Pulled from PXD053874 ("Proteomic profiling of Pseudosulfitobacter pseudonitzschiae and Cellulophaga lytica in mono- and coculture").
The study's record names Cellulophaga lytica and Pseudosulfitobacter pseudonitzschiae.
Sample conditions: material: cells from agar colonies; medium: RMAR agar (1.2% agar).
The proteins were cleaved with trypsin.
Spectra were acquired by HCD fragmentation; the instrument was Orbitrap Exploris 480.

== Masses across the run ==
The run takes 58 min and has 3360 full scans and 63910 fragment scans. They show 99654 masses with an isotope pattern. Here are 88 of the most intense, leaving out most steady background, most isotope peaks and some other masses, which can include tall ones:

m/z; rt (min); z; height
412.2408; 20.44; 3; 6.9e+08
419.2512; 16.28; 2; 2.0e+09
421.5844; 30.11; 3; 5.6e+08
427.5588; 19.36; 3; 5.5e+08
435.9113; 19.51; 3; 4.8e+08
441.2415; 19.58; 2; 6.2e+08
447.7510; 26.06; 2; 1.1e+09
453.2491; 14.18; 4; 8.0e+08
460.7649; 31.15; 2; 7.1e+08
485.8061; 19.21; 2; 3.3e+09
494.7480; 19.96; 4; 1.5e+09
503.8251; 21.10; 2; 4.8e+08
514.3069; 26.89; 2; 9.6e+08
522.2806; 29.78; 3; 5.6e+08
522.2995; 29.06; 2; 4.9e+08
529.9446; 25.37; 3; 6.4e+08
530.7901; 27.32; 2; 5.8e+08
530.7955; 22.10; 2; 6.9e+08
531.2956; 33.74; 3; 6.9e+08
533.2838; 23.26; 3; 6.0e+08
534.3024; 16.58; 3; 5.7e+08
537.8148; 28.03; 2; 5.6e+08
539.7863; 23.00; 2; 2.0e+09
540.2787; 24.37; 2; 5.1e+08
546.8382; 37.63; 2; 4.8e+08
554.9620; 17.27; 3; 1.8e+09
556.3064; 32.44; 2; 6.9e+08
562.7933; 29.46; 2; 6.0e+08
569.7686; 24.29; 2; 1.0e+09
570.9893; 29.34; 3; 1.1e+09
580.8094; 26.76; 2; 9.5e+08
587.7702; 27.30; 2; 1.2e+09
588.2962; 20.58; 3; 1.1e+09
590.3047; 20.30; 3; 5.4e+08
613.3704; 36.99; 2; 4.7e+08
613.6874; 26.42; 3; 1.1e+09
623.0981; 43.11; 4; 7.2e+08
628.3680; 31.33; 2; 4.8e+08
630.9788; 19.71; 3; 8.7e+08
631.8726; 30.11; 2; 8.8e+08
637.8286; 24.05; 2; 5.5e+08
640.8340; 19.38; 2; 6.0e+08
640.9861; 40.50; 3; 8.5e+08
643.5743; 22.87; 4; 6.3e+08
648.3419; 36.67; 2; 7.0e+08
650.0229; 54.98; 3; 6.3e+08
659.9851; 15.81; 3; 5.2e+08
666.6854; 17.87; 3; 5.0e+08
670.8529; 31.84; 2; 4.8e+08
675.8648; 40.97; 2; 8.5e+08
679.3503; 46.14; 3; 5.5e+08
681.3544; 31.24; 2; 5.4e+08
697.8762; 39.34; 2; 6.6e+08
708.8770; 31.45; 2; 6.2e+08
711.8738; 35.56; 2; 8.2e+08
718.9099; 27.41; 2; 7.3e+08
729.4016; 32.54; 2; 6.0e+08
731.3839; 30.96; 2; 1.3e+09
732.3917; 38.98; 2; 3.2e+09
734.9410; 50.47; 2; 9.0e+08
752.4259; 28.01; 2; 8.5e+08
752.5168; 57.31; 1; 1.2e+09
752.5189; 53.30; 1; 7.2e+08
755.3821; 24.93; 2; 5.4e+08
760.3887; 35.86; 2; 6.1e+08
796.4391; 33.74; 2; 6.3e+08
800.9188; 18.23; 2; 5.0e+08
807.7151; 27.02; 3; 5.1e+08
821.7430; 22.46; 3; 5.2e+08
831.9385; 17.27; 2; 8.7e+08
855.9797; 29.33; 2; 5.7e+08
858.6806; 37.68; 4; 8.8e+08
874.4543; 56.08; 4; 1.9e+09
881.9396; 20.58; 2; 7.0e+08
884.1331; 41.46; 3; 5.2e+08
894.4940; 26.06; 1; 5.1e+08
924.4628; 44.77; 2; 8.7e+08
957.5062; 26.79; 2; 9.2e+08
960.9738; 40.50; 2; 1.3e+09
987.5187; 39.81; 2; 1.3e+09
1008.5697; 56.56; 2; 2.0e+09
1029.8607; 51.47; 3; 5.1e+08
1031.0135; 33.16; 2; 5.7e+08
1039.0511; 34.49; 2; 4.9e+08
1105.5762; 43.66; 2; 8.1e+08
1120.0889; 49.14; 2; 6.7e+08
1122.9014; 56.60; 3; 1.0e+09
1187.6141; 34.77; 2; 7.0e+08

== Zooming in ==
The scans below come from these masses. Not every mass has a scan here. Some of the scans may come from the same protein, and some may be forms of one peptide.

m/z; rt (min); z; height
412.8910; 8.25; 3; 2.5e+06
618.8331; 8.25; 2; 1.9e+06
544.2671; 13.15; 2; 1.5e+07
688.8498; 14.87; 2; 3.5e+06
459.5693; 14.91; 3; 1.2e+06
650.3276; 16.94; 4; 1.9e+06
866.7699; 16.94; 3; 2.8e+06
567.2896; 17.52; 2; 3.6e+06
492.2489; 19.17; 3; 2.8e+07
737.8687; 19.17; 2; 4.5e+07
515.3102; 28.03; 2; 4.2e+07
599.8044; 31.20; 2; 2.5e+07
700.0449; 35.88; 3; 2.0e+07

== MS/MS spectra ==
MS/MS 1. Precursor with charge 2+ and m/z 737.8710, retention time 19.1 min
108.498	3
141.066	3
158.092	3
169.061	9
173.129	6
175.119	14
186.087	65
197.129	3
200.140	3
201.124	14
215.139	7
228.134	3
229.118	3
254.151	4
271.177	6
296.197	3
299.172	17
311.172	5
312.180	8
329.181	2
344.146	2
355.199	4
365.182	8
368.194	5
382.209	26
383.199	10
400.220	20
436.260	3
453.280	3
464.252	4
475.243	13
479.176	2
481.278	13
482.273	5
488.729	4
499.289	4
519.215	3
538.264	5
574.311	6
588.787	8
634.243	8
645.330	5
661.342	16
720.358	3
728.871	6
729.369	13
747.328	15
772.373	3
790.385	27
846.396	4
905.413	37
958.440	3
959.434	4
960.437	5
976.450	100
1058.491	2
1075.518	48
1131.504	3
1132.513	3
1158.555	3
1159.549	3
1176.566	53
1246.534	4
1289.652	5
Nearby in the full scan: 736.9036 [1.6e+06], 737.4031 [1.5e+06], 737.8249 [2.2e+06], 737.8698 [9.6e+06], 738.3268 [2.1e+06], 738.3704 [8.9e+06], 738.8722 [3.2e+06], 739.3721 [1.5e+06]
Assigned peaks: y8 976.45 | b2 186.09 | y10 1176.57 | y9 1075.52 | y7 905.41 | y6 790.39 | b4-18 382.21 | b4 400.22 | b3 299.17 | y5 661.34 | int TV 201.12 | y1 175.12 | b5-18 481.28 | y3 475.24 | b2-17 169.06 | y2 312.18 | y10(2+) 588.79 | int IT 215.14 | prec-18(2+) 728.87 | y4 574.31 | int TV-28 173.13 | a3 271.18 | y11 1289.65 | y11(2+) 645.33 | int NIT-18 311.17 | y9(2+) 538.26 | y8(2+) 488.73 | b5 499.29 | y8-18 958.44 | a2 158.09 | int NI-28 200.14 | y10-17 1159.55 | int IT-18 197.13 | y6-18 772.37 | y10-18 1158.56 | int NI 228.13 | y9-17 1058.49 | int NIT 329.18
Candidates:
1. ANITVADESVYHR, 99%
Protein: Peptidoglycan-binding lysin domain protein (Celly_0179, F0RGI9)
Looks chimeric with: DIDGNNVIDDNDR, charge 2, m/z 737.82; its peaks: b2 229.12 | b3 344.15 | y4 519.22 | y5 634.24 | y6 747.33 | y7 846.40 | y8 960.44 | y10 1131.50 | y11 1246.53

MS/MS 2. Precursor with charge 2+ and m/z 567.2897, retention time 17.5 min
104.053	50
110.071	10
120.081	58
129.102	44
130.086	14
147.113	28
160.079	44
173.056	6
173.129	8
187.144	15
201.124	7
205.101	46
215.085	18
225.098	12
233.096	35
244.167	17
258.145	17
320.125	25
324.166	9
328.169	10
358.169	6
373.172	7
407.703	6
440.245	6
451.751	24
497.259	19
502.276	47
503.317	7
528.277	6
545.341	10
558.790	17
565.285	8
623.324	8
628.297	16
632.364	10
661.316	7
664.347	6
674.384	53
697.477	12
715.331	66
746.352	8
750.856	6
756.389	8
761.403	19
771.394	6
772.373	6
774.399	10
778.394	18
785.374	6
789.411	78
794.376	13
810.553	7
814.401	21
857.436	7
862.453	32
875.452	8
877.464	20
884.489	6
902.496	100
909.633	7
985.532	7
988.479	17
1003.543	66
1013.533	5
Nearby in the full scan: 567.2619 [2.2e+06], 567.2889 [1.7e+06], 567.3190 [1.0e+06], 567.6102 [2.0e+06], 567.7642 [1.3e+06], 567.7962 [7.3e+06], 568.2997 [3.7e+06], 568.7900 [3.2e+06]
Assigned peaks: y1-18 129.10 | y8 862.45 | y1 147.11 | y7 761.40 | y1-17 130.09 | y6 632.36 | b4 373.17 | y5 503.32 | b2 173.06
Candidates:
1. GDVTEESGVLK, 90%
Protein: Peptidoglycan-binding lysin domain protein (Celly_0179, F0RGI9)

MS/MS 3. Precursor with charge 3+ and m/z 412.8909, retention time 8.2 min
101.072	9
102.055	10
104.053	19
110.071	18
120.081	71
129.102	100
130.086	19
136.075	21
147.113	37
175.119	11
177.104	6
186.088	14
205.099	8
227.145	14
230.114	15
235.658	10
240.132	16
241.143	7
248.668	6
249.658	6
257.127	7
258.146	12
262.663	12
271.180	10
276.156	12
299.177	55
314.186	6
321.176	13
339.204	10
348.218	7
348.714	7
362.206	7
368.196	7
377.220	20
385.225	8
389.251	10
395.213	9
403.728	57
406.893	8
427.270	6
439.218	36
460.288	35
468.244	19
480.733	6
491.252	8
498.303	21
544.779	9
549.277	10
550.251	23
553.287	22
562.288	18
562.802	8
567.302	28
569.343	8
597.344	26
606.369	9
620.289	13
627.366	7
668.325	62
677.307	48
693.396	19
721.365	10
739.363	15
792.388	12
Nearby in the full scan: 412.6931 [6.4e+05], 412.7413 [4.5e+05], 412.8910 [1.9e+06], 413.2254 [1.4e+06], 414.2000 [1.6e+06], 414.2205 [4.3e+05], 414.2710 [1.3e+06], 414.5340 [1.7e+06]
Assigned peaks: y1-18 129.10 | y5 668.33 | y1 147.11 | y3 439.22 | y4-17 550.25 | y10-18(2+) 553.29 | imm Y 136.08 | b5 498.30 | y1-17 130.09 | y10(2+) 562.29 | y6 739.36 | y7-18 792.39 | y2-18 258.15 | y2 276.16 | imm E 102.06 | imm Q 101.07 | b6 569.34 | prec-18(3+) 406.89 | b5-17(2+) 241.14 | b5(2+) 249.66 | b4 427.27
Candidates:
1. IKGQAATQYEK, 99%
Protein: Peptidoglycan-binding lysin domain protein (Celly_0179, F0RGI9)

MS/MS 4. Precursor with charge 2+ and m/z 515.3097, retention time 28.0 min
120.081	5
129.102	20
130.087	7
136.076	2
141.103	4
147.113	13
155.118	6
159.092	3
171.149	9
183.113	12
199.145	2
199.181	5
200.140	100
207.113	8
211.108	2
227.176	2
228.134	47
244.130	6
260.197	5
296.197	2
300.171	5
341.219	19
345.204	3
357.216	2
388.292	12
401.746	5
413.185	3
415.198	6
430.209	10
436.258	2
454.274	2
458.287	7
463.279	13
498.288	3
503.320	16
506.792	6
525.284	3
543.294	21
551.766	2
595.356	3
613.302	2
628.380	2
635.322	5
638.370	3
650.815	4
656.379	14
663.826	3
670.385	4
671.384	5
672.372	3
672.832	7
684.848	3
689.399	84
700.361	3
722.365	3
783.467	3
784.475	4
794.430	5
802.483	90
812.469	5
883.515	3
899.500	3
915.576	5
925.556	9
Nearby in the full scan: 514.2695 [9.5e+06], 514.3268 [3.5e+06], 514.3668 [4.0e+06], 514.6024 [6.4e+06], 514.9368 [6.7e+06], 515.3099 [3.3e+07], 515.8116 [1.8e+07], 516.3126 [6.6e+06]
Assigned peaks: a2 200.14 | y6 802.48 | y5 689.40 | b2 228.13 | int IWDK 543.29 | y1-18 129.10 | b3 341.22 | y4 503.32 | y1 147.11 | y3 388.29 | int WDK 430.21 | y1-17 130.09 | y7(2+) 458.29 | int DK 244.13 | prec-17(2+) 506.79 | int IWD 415.20 | y5-18 671.38 | y6(2+) 401.75 | int LI-28 199.18 | y2 260.20 | int IW 300.17 | y7 915.58 | y6-18 784.48 | imm W 159.09 | y5-17 672.37 | y5(2+) 345.20 | int DKI 357.22 | b2-17 211.11 | int LI 227.18
Candidates:
1. NLIWDKIK, 99%
Protein: Peptidoglycan-binding lysin domain protein (Celly_0179, F0RGI9)

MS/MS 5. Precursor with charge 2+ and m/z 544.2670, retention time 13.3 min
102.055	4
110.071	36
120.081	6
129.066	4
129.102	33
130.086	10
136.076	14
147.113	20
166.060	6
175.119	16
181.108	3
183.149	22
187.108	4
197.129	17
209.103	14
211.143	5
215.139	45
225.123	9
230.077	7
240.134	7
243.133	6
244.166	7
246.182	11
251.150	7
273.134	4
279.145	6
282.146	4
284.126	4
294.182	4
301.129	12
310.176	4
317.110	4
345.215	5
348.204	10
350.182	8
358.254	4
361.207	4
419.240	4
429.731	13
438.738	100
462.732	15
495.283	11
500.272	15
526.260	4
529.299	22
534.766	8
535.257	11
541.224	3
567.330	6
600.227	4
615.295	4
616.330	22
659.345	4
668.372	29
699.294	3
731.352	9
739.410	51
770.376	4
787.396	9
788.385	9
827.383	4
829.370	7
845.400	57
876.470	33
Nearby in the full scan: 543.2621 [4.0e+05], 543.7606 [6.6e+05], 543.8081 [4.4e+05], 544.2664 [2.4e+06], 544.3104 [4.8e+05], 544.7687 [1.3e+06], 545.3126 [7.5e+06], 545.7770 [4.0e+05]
Assigned peaks: y9 845.40 | a2 215.14 | y1-18 129.10 | y6 616.33 | y5 529.30 | y1 147.11 | prec-18(2+) 535.26 | y2 246.18 | y1-17 130.09 | y8 788.39 | y7 731.35 | b2-18 225.12 | int GGD 230.08 | b2 243.13 | a1 102.06 | b3-18 282.15 | int PAD 284.13 | int GGDS 317.11 | y3 361.21 | y8-18 770.38 | y9-18 827.38 | b6-18 541.22
Candidates:
1. EIGGDSPADVK, 99%
Protein: Peptidoglycan-binding lysin domain protein (Celly_0179, F0RGI9)

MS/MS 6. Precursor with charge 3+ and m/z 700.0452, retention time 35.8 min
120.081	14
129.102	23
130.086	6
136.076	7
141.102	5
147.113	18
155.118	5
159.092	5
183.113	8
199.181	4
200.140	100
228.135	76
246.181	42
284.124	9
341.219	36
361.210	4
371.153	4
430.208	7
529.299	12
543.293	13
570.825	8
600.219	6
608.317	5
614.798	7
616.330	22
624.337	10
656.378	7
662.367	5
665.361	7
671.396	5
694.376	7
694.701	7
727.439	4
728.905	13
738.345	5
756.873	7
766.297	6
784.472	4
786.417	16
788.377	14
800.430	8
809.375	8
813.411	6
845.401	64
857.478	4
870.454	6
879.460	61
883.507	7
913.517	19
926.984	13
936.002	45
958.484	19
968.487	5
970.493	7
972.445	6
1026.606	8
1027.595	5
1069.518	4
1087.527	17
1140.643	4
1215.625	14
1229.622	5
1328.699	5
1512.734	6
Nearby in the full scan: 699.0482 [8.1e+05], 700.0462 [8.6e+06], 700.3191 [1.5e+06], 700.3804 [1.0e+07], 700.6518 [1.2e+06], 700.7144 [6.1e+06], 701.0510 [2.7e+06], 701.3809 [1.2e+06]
Relative to scan 5, this peptide measures about 1010.59 Da heavier. Shared peaks include scan 5's y1, y2, y3, y5, y6, y8 and y9.
Assigned peaks: a2 200.14 | b2 228.14 | y9 845.40 | y16(2+) 879.46 | y17(2+) 936.00 | y2 246.18 | b3 341.22 | y1-18 129.10 | y6 616.33 | y10 958.48 | y1 147.11 | y11 1087.53 | y15(2+) 786.42 | y8 788.38 | y12 1215.63 | y14(2+) 728.91 | b17(2+) 926.98 | int IWDK 543.29 | y5 529.30 | y17(3+) 624.34 | int PAD 284.12 | b9(2+) 570.83 | b7 883.51 | int WDK 430.21 | prec-17(3+) 694.38 | y1-17 130.09 | y16-18(2+) 870.45 | imm W 159.09 | y12(2+) 608.32 | y13 1328.70 | b9 1140.64 | y3 361.21 | y11-18 1069.52
Candidates:
1. NLIWDKIKEIGGDSPADVK, 99%
Protein: Peptidoglycan-binding lysin domain protein (Celly_0179, F0RGI9)

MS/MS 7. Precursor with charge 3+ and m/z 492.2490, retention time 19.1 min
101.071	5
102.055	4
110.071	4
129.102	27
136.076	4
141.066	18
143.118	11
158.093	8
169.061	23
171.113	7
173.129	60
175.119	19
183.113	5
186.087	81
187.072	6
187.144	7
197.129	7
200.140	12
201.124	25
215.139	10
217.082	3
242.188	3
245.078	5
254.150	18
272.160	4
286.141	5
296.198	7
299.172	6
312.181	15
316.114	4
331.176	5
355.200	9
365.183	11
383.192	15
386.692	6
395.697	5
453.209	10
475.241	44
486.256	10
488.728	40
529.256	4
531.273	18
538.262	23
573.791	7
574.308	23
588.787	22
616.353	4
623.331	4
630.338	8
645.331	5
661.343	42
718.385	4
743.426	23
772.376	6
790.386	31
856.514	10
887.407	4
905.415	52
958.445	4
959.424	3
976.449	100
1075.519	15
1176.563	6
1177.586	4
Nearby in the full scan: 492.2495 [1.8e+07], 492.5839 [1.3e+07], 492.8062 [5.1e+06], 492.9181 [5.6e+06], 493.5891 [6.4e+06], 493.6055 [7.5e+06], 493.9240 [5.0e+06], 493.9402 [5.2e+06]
Same neutral mass as scan 1, at another charge and at about the same time. Recurring here: scan 1's y7, y8, y8(2+), y9, y9(2+), y10, y10(2+) and y11(2+).
Assigned peaks: y8 976.45 | b2 186.09 | int TV-28 173.13 | y7 905.42 | y3 475.24 | y5 661.34 | y8(2+) 488.73 | y6 790.39 | int TV 201.12 | b2-17 169.06 | y4 574.31 | y9(2+) 538.26 | y10(2+) 588.79 | y1 175.12 | int TVA-18 254.15 | y9 1075.52 | y2 312.18 | b4-17 383.19 | int VA-28 143.12 | int IT 215.14 | y7(2+) 453.21 | a2 158.09 | int IT-28 187.14 | int VA 171.11 | int IT-18 197.13 | y10 1176.56 | int AD 187.07 | y6-18(2+) 386.69 | b3 299.17 | y6-18 772.38 | int DE 245.08 | y5(2+) 331.18 | y11(2+) 645.33 | y6(2+) 395.70 | int TV-18 183.11 | int VAD 286.14 | int ADE 316.11 | imm Y 136.08 | y9-18(2+) 529.26 | y8-18 958.45 | y7-18 887.41 | imm E 102.06 | int TVA 272.16 | imm H 110.07 | y8-17 959.42 | int ES 217.08
Candidates:
1. ANITVADESVYHR, 99%
Protein: Peptidoglycan-binding lysin domain protein (Celly_0179, F0RGI9)

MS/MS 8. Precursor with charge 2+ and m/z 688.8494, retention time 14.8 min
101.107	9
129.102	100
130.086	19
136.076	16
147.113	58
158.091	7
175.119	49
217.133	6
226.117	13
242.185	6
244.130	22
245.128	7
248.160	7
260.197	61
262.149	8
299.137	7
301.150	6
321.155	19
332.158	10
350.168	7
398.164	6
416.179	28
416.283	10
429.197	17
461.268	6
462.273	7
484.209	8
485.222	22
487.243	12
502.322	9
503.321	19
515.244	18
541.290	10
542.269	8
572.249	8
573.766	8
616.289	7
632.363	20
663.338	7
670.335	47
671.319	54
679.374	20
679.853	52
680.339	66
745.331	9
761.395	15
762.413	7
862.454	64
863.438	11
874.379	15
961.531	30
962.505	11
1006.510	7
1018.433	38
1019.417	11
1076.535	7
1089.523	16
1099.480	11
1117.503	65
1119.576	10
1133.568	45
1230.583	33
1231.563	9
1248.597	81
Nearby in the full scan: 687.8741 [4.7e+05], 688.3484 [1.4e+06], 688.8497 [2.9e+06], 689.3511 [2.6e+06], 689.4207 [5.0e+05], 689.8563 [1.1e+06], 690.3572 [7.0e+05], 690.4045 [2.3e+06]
Against scan 2, this peptide measures about 243.12 Da heavier. Shared peaks include scan 2's y1, y5, y6, y7 and y8. Shifted by that mass: that scan's b2 to 416.18 (b4 here), b4 to 616.29 (b6 here).
Assigned peaks: y1-18 129.10 | y12 1248.60 | prec-17(2+) 680.34 | b11 1117.50 | y8 862.45 | y2 260.20 | y1 147.11 | prec-18(2+) 679.85 | y11 1133.57 | b10 1018.43 | b12 1230.58 | y9 961.53 | b4 416.18 | b2 244.13 | y6 632.36 | y1-17 130.09 | y5 503.32 | b5 515.24 | b8 874.38 | y7 761.40 | b2-18 226.12 | b11-18 1099.48 | y4 416.28 | y12-17 1231.56 | a1 101.11 | b7 745.33 | y10 1076.54 | b6 616.29 | b3 301.15 | y2-18 242.19 | b4-18 398.16
Candidates:
1. KDGDVTEESGVLK, 99%
Protein: Peptidoglycan-binding lysin domain protein (Celly_0179, F0RGI9)

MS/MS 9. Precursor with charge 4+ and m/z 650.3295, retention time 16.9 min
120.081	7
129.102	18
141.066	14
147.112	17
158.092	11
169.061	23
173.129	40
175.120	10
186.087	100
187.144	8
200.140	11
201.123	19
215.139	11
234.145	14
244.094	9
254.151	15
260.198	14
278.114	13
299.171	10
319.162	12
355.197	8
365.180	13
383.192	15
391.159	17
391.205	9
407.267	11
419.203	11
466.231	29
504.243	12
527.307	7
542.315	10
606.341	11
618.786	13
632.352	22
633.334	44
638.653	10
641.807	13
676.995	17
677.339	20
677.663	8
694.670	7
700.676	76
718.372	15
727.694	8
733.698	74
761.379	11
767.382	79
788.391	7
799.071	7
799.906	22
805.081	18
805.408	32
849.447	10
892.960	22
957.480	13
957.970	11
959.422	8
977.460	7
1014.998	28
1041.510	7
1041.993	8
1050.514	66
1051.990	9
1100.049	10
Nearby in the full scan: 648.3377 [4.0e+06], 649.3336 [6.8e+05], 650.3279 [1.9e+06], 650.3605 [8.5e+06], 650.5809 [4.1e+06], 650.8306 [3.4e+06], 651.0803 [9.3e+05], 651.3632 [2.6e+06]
Relative to scan 1, the neutral mass is about 1123.56 Da heavier. Recurring here: scan 1's b2 and b3. Shifted by that mass, divided by the ion's charge: scan 1's y8(2+) to 1050.51 (y19(2+) here), y9(2+) to 1100.05 (y20(2+) here).
Assigned peaks: b2 186.09 | y21(3+) 767.38 | y19(3+) 700.68 | y20(3+) 733.70 | y19(2+) 1050.51 | int TV-28 173.13 | y8 805.41 | y18(2+) 1015.00 | b2-17 169.06 | y14(2+) 799.91 | y16(2+) 892.96 | y7 677.34 | int TV 201.12 | y22(3+) 805.08 | y1-18 129.10 | y1 147.11 | y18(3+) 677.00 | b4-17 383.19 | y13(2+) 718.37 | y2 234.15 | y17(2+) 957.48 | b12-18(2+) 641.81 | a2 158.09 | int IT 215.14 | y17(3+) 638.65 | y20(2+) 1100.05 | y15(2+) 849.45 | b3 299.17 | int GGE 244.09 | y19-17(2+) 1041.99 | int IT-28 187.14 | y8-17 788.39 | y19-18(2+) 1041.51
Candidates:
1. ANITVADESVYHRHTVQGGESLSK, 99%
Protein: Peptidoglycan-binding lysin domain protein (Celly_0179, F0RGI9)

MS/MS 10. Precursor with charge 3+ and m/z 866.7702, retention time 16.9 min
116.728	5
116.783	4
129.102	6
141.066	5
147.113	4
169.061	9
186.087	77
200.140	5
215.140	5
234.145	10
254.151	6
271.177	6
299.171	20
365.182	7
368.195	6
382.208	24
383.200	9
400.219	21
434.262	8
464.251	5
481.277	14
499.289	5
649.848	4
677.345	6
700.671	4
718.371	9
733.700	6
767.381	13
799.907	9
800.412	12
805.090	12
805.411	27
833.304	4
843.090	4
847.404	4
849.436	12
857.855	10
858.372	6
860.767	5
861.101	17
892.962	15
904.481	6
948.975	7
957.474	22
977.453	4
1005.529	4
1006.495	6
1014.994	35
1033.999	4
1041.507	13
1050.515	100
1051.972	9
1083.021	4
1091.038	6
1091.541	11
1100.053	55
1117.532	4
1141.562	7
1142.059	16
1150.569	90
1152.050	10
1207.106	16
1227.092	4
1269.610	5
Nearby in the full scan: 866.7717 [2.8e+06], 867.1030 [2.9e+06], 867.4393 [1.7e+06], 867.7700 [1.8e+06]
The same neutral mass as scan 9, in a different charge state and at about the same time. The peaks in common include that scan's y14(2+), y15(2+), y16(2+), y17(2+), y18(2+), y19(2+), y20(2+) and y21(3+).
Assigned peaks: y19(2+) 1050.52 | y21(2+) 1150.57 | b2 186.09 | y20(2+) 1100.05 | y18(2+) 1014.99 | y8 805.41 | b4-18 382.21 | y17(2+) 957.47 | b4 400.22 | b3 299.17 | prec-17(3+) 861.10 | y21-17(2+) 1142.06 | y22(2+) 1207.11 | y16(2+) 892.96 | b5-18 481.28 | y19-18(2+) 1041.51 | y21(3+) 767.38 | y14(2+)+i 800.41 | y15(2+) 849.44 | y20-17(2+) 1091.54 | y2 234.15 | b4-17 383.20 | y13(2+) 718.37 | b2-17 169.06 | y14(2+) 799.91 | y4 434.26 | y21-18(2+) 1141.56 | y17-17(2+) 948.98 | y9 904.48 | y7 677.35 | a3 271.18 | y18-17(2+) 1006.50 | y1-18 129.10 | y20-18(2+) 1091.04 | prec-18(3+) 860.77 | b5 499.29 | int IT 215.14 | b21-18(2+) 1117.53 | y10 1005.53 | y12(2+) 649.85 | y1 147.11 | b20(2+) 1083.02 | y23(3+) 843.09
Candidates:
1. ANITVADESVYHRHTVQGGESLSK, 99%
Protein: Peptidoglycan-binding lysin domain protein (Celly_0179, F0RGI9)

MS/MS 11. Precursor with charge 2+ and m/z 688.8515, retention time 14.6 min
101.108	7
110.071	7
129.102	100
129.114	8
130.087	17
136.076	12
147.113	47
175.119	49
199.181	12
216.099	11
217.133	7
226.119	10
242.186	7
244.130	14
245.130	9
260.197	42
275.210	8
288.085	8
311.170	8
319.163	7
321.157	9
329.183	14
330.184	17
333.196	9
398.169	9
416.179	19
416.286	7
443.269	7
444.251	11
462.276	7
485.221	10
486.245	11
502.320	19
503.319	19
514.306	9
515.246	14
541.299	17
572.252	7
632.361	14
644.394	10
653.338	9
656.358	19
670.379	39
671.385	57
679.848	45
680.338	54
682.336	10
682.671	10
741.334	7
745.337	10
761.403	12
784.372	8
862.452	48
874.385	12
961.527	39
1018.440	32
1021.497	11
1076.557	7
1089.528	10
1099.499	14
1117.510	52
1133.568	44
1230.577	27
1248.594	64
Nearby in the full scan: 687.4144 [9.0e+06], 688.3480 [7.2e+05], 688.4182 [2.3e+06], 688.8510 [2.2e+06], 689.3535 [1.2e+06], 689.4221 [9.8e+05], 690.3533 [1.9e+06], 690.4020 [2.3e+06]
The same precursor as scan 8 and at about the same time. Shared peaks include scan 8's y5, y6, y7, y8, y9, y10, y11 and y12.
Assigned peaks: y1-18 129.10 | y12 1248.59 | prec-17(2+) 680.34 | b11 1117.51 | y8 862.45 | y1 147.11 | prec-18(2+) 679.85 | y11 1133.57 | y2 260.20 | y9 961.53 | b10 1018.44 | b12 1230.58 | y5 503.32 | b4 416.18 | y1-17 130.09 | y6 632.36 | b11-18 1099.50 | b5 515.25 | b2 244.13 | y7 761.40 | b8 874.39 | b2-18 226.12 | b7 745.34 | b4-18 398.17 | int DGD 288.09 | y10 1076.56 | y2-18 242.19 | y4 416.29 | a1 101.11
Candidates:
1. KDGDVTEESGVLK, 99%
Protein: Peptidoglycan-binding lysin domain protein (Celly_0179, F0RGI9)

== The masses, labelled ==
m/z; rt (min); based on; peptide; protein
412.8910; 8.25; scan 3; IKGQAATQYEK; Peptidoglycan-binding lysin domain protein (F0RGI9)
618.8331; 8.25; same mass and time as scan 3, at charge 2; IKGQAATQYEK; Peptidoglycan-binding lysin domain protein (F0RGI9)
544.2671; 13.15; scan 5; EIGGDSPADVK; Peptidoglycan-binding lysin domain protein (F0RGI9)
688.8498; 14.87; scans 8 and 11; KDGDVTEESGVLK; Peptidoglycan-binding lysin domain protein (F0RGI9)
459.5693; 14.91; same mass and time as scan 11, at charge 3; KDGDVTEESGVLK; Peptidoglycan-binding lysin domain protein (F0RGI9)
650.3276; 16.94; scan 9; ANITVADESVYHRHTVQGGESLSK; Peptidoglycan-binding lysin domain protein (F0RGI9)
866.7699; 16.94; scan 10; ANITVADESVYHRHTVQGGESLSK; Peptidoglycan-binding lysin domain protein (F0RGI9)
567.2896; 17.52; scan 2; GDVTEESGVLK; Peptidoglycan-binding lysin domain protein (F0RGI9)
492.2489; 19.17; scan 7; ANITVADESVYHR; Peptidoglycan-binding lysin domain protein (F0RGI9)
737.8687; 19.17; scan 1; ANITVADESVYHR; Peptidoglycan-binding lysin domain protein (F0RGI9)
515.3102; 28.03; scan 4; NLIWDKIK; Peptidoglycan-binding lysin domain protein (F0RGI9)
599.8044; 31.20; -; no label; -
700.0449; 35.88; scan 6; NLIWDKIKEIGGDSPADVK; Peptidoglycan-binding lysin domain protein (F0RGI9)

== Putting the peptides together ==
- Scans 1, 2, 3, 4, 5, 6, 7, 8, 9, 10 and 11: 8 peptides of Peptidoglycan-binding lysin domain protein (Celly_0179, F0RGI9). These scans cover residues 20-86 of its 126 residues.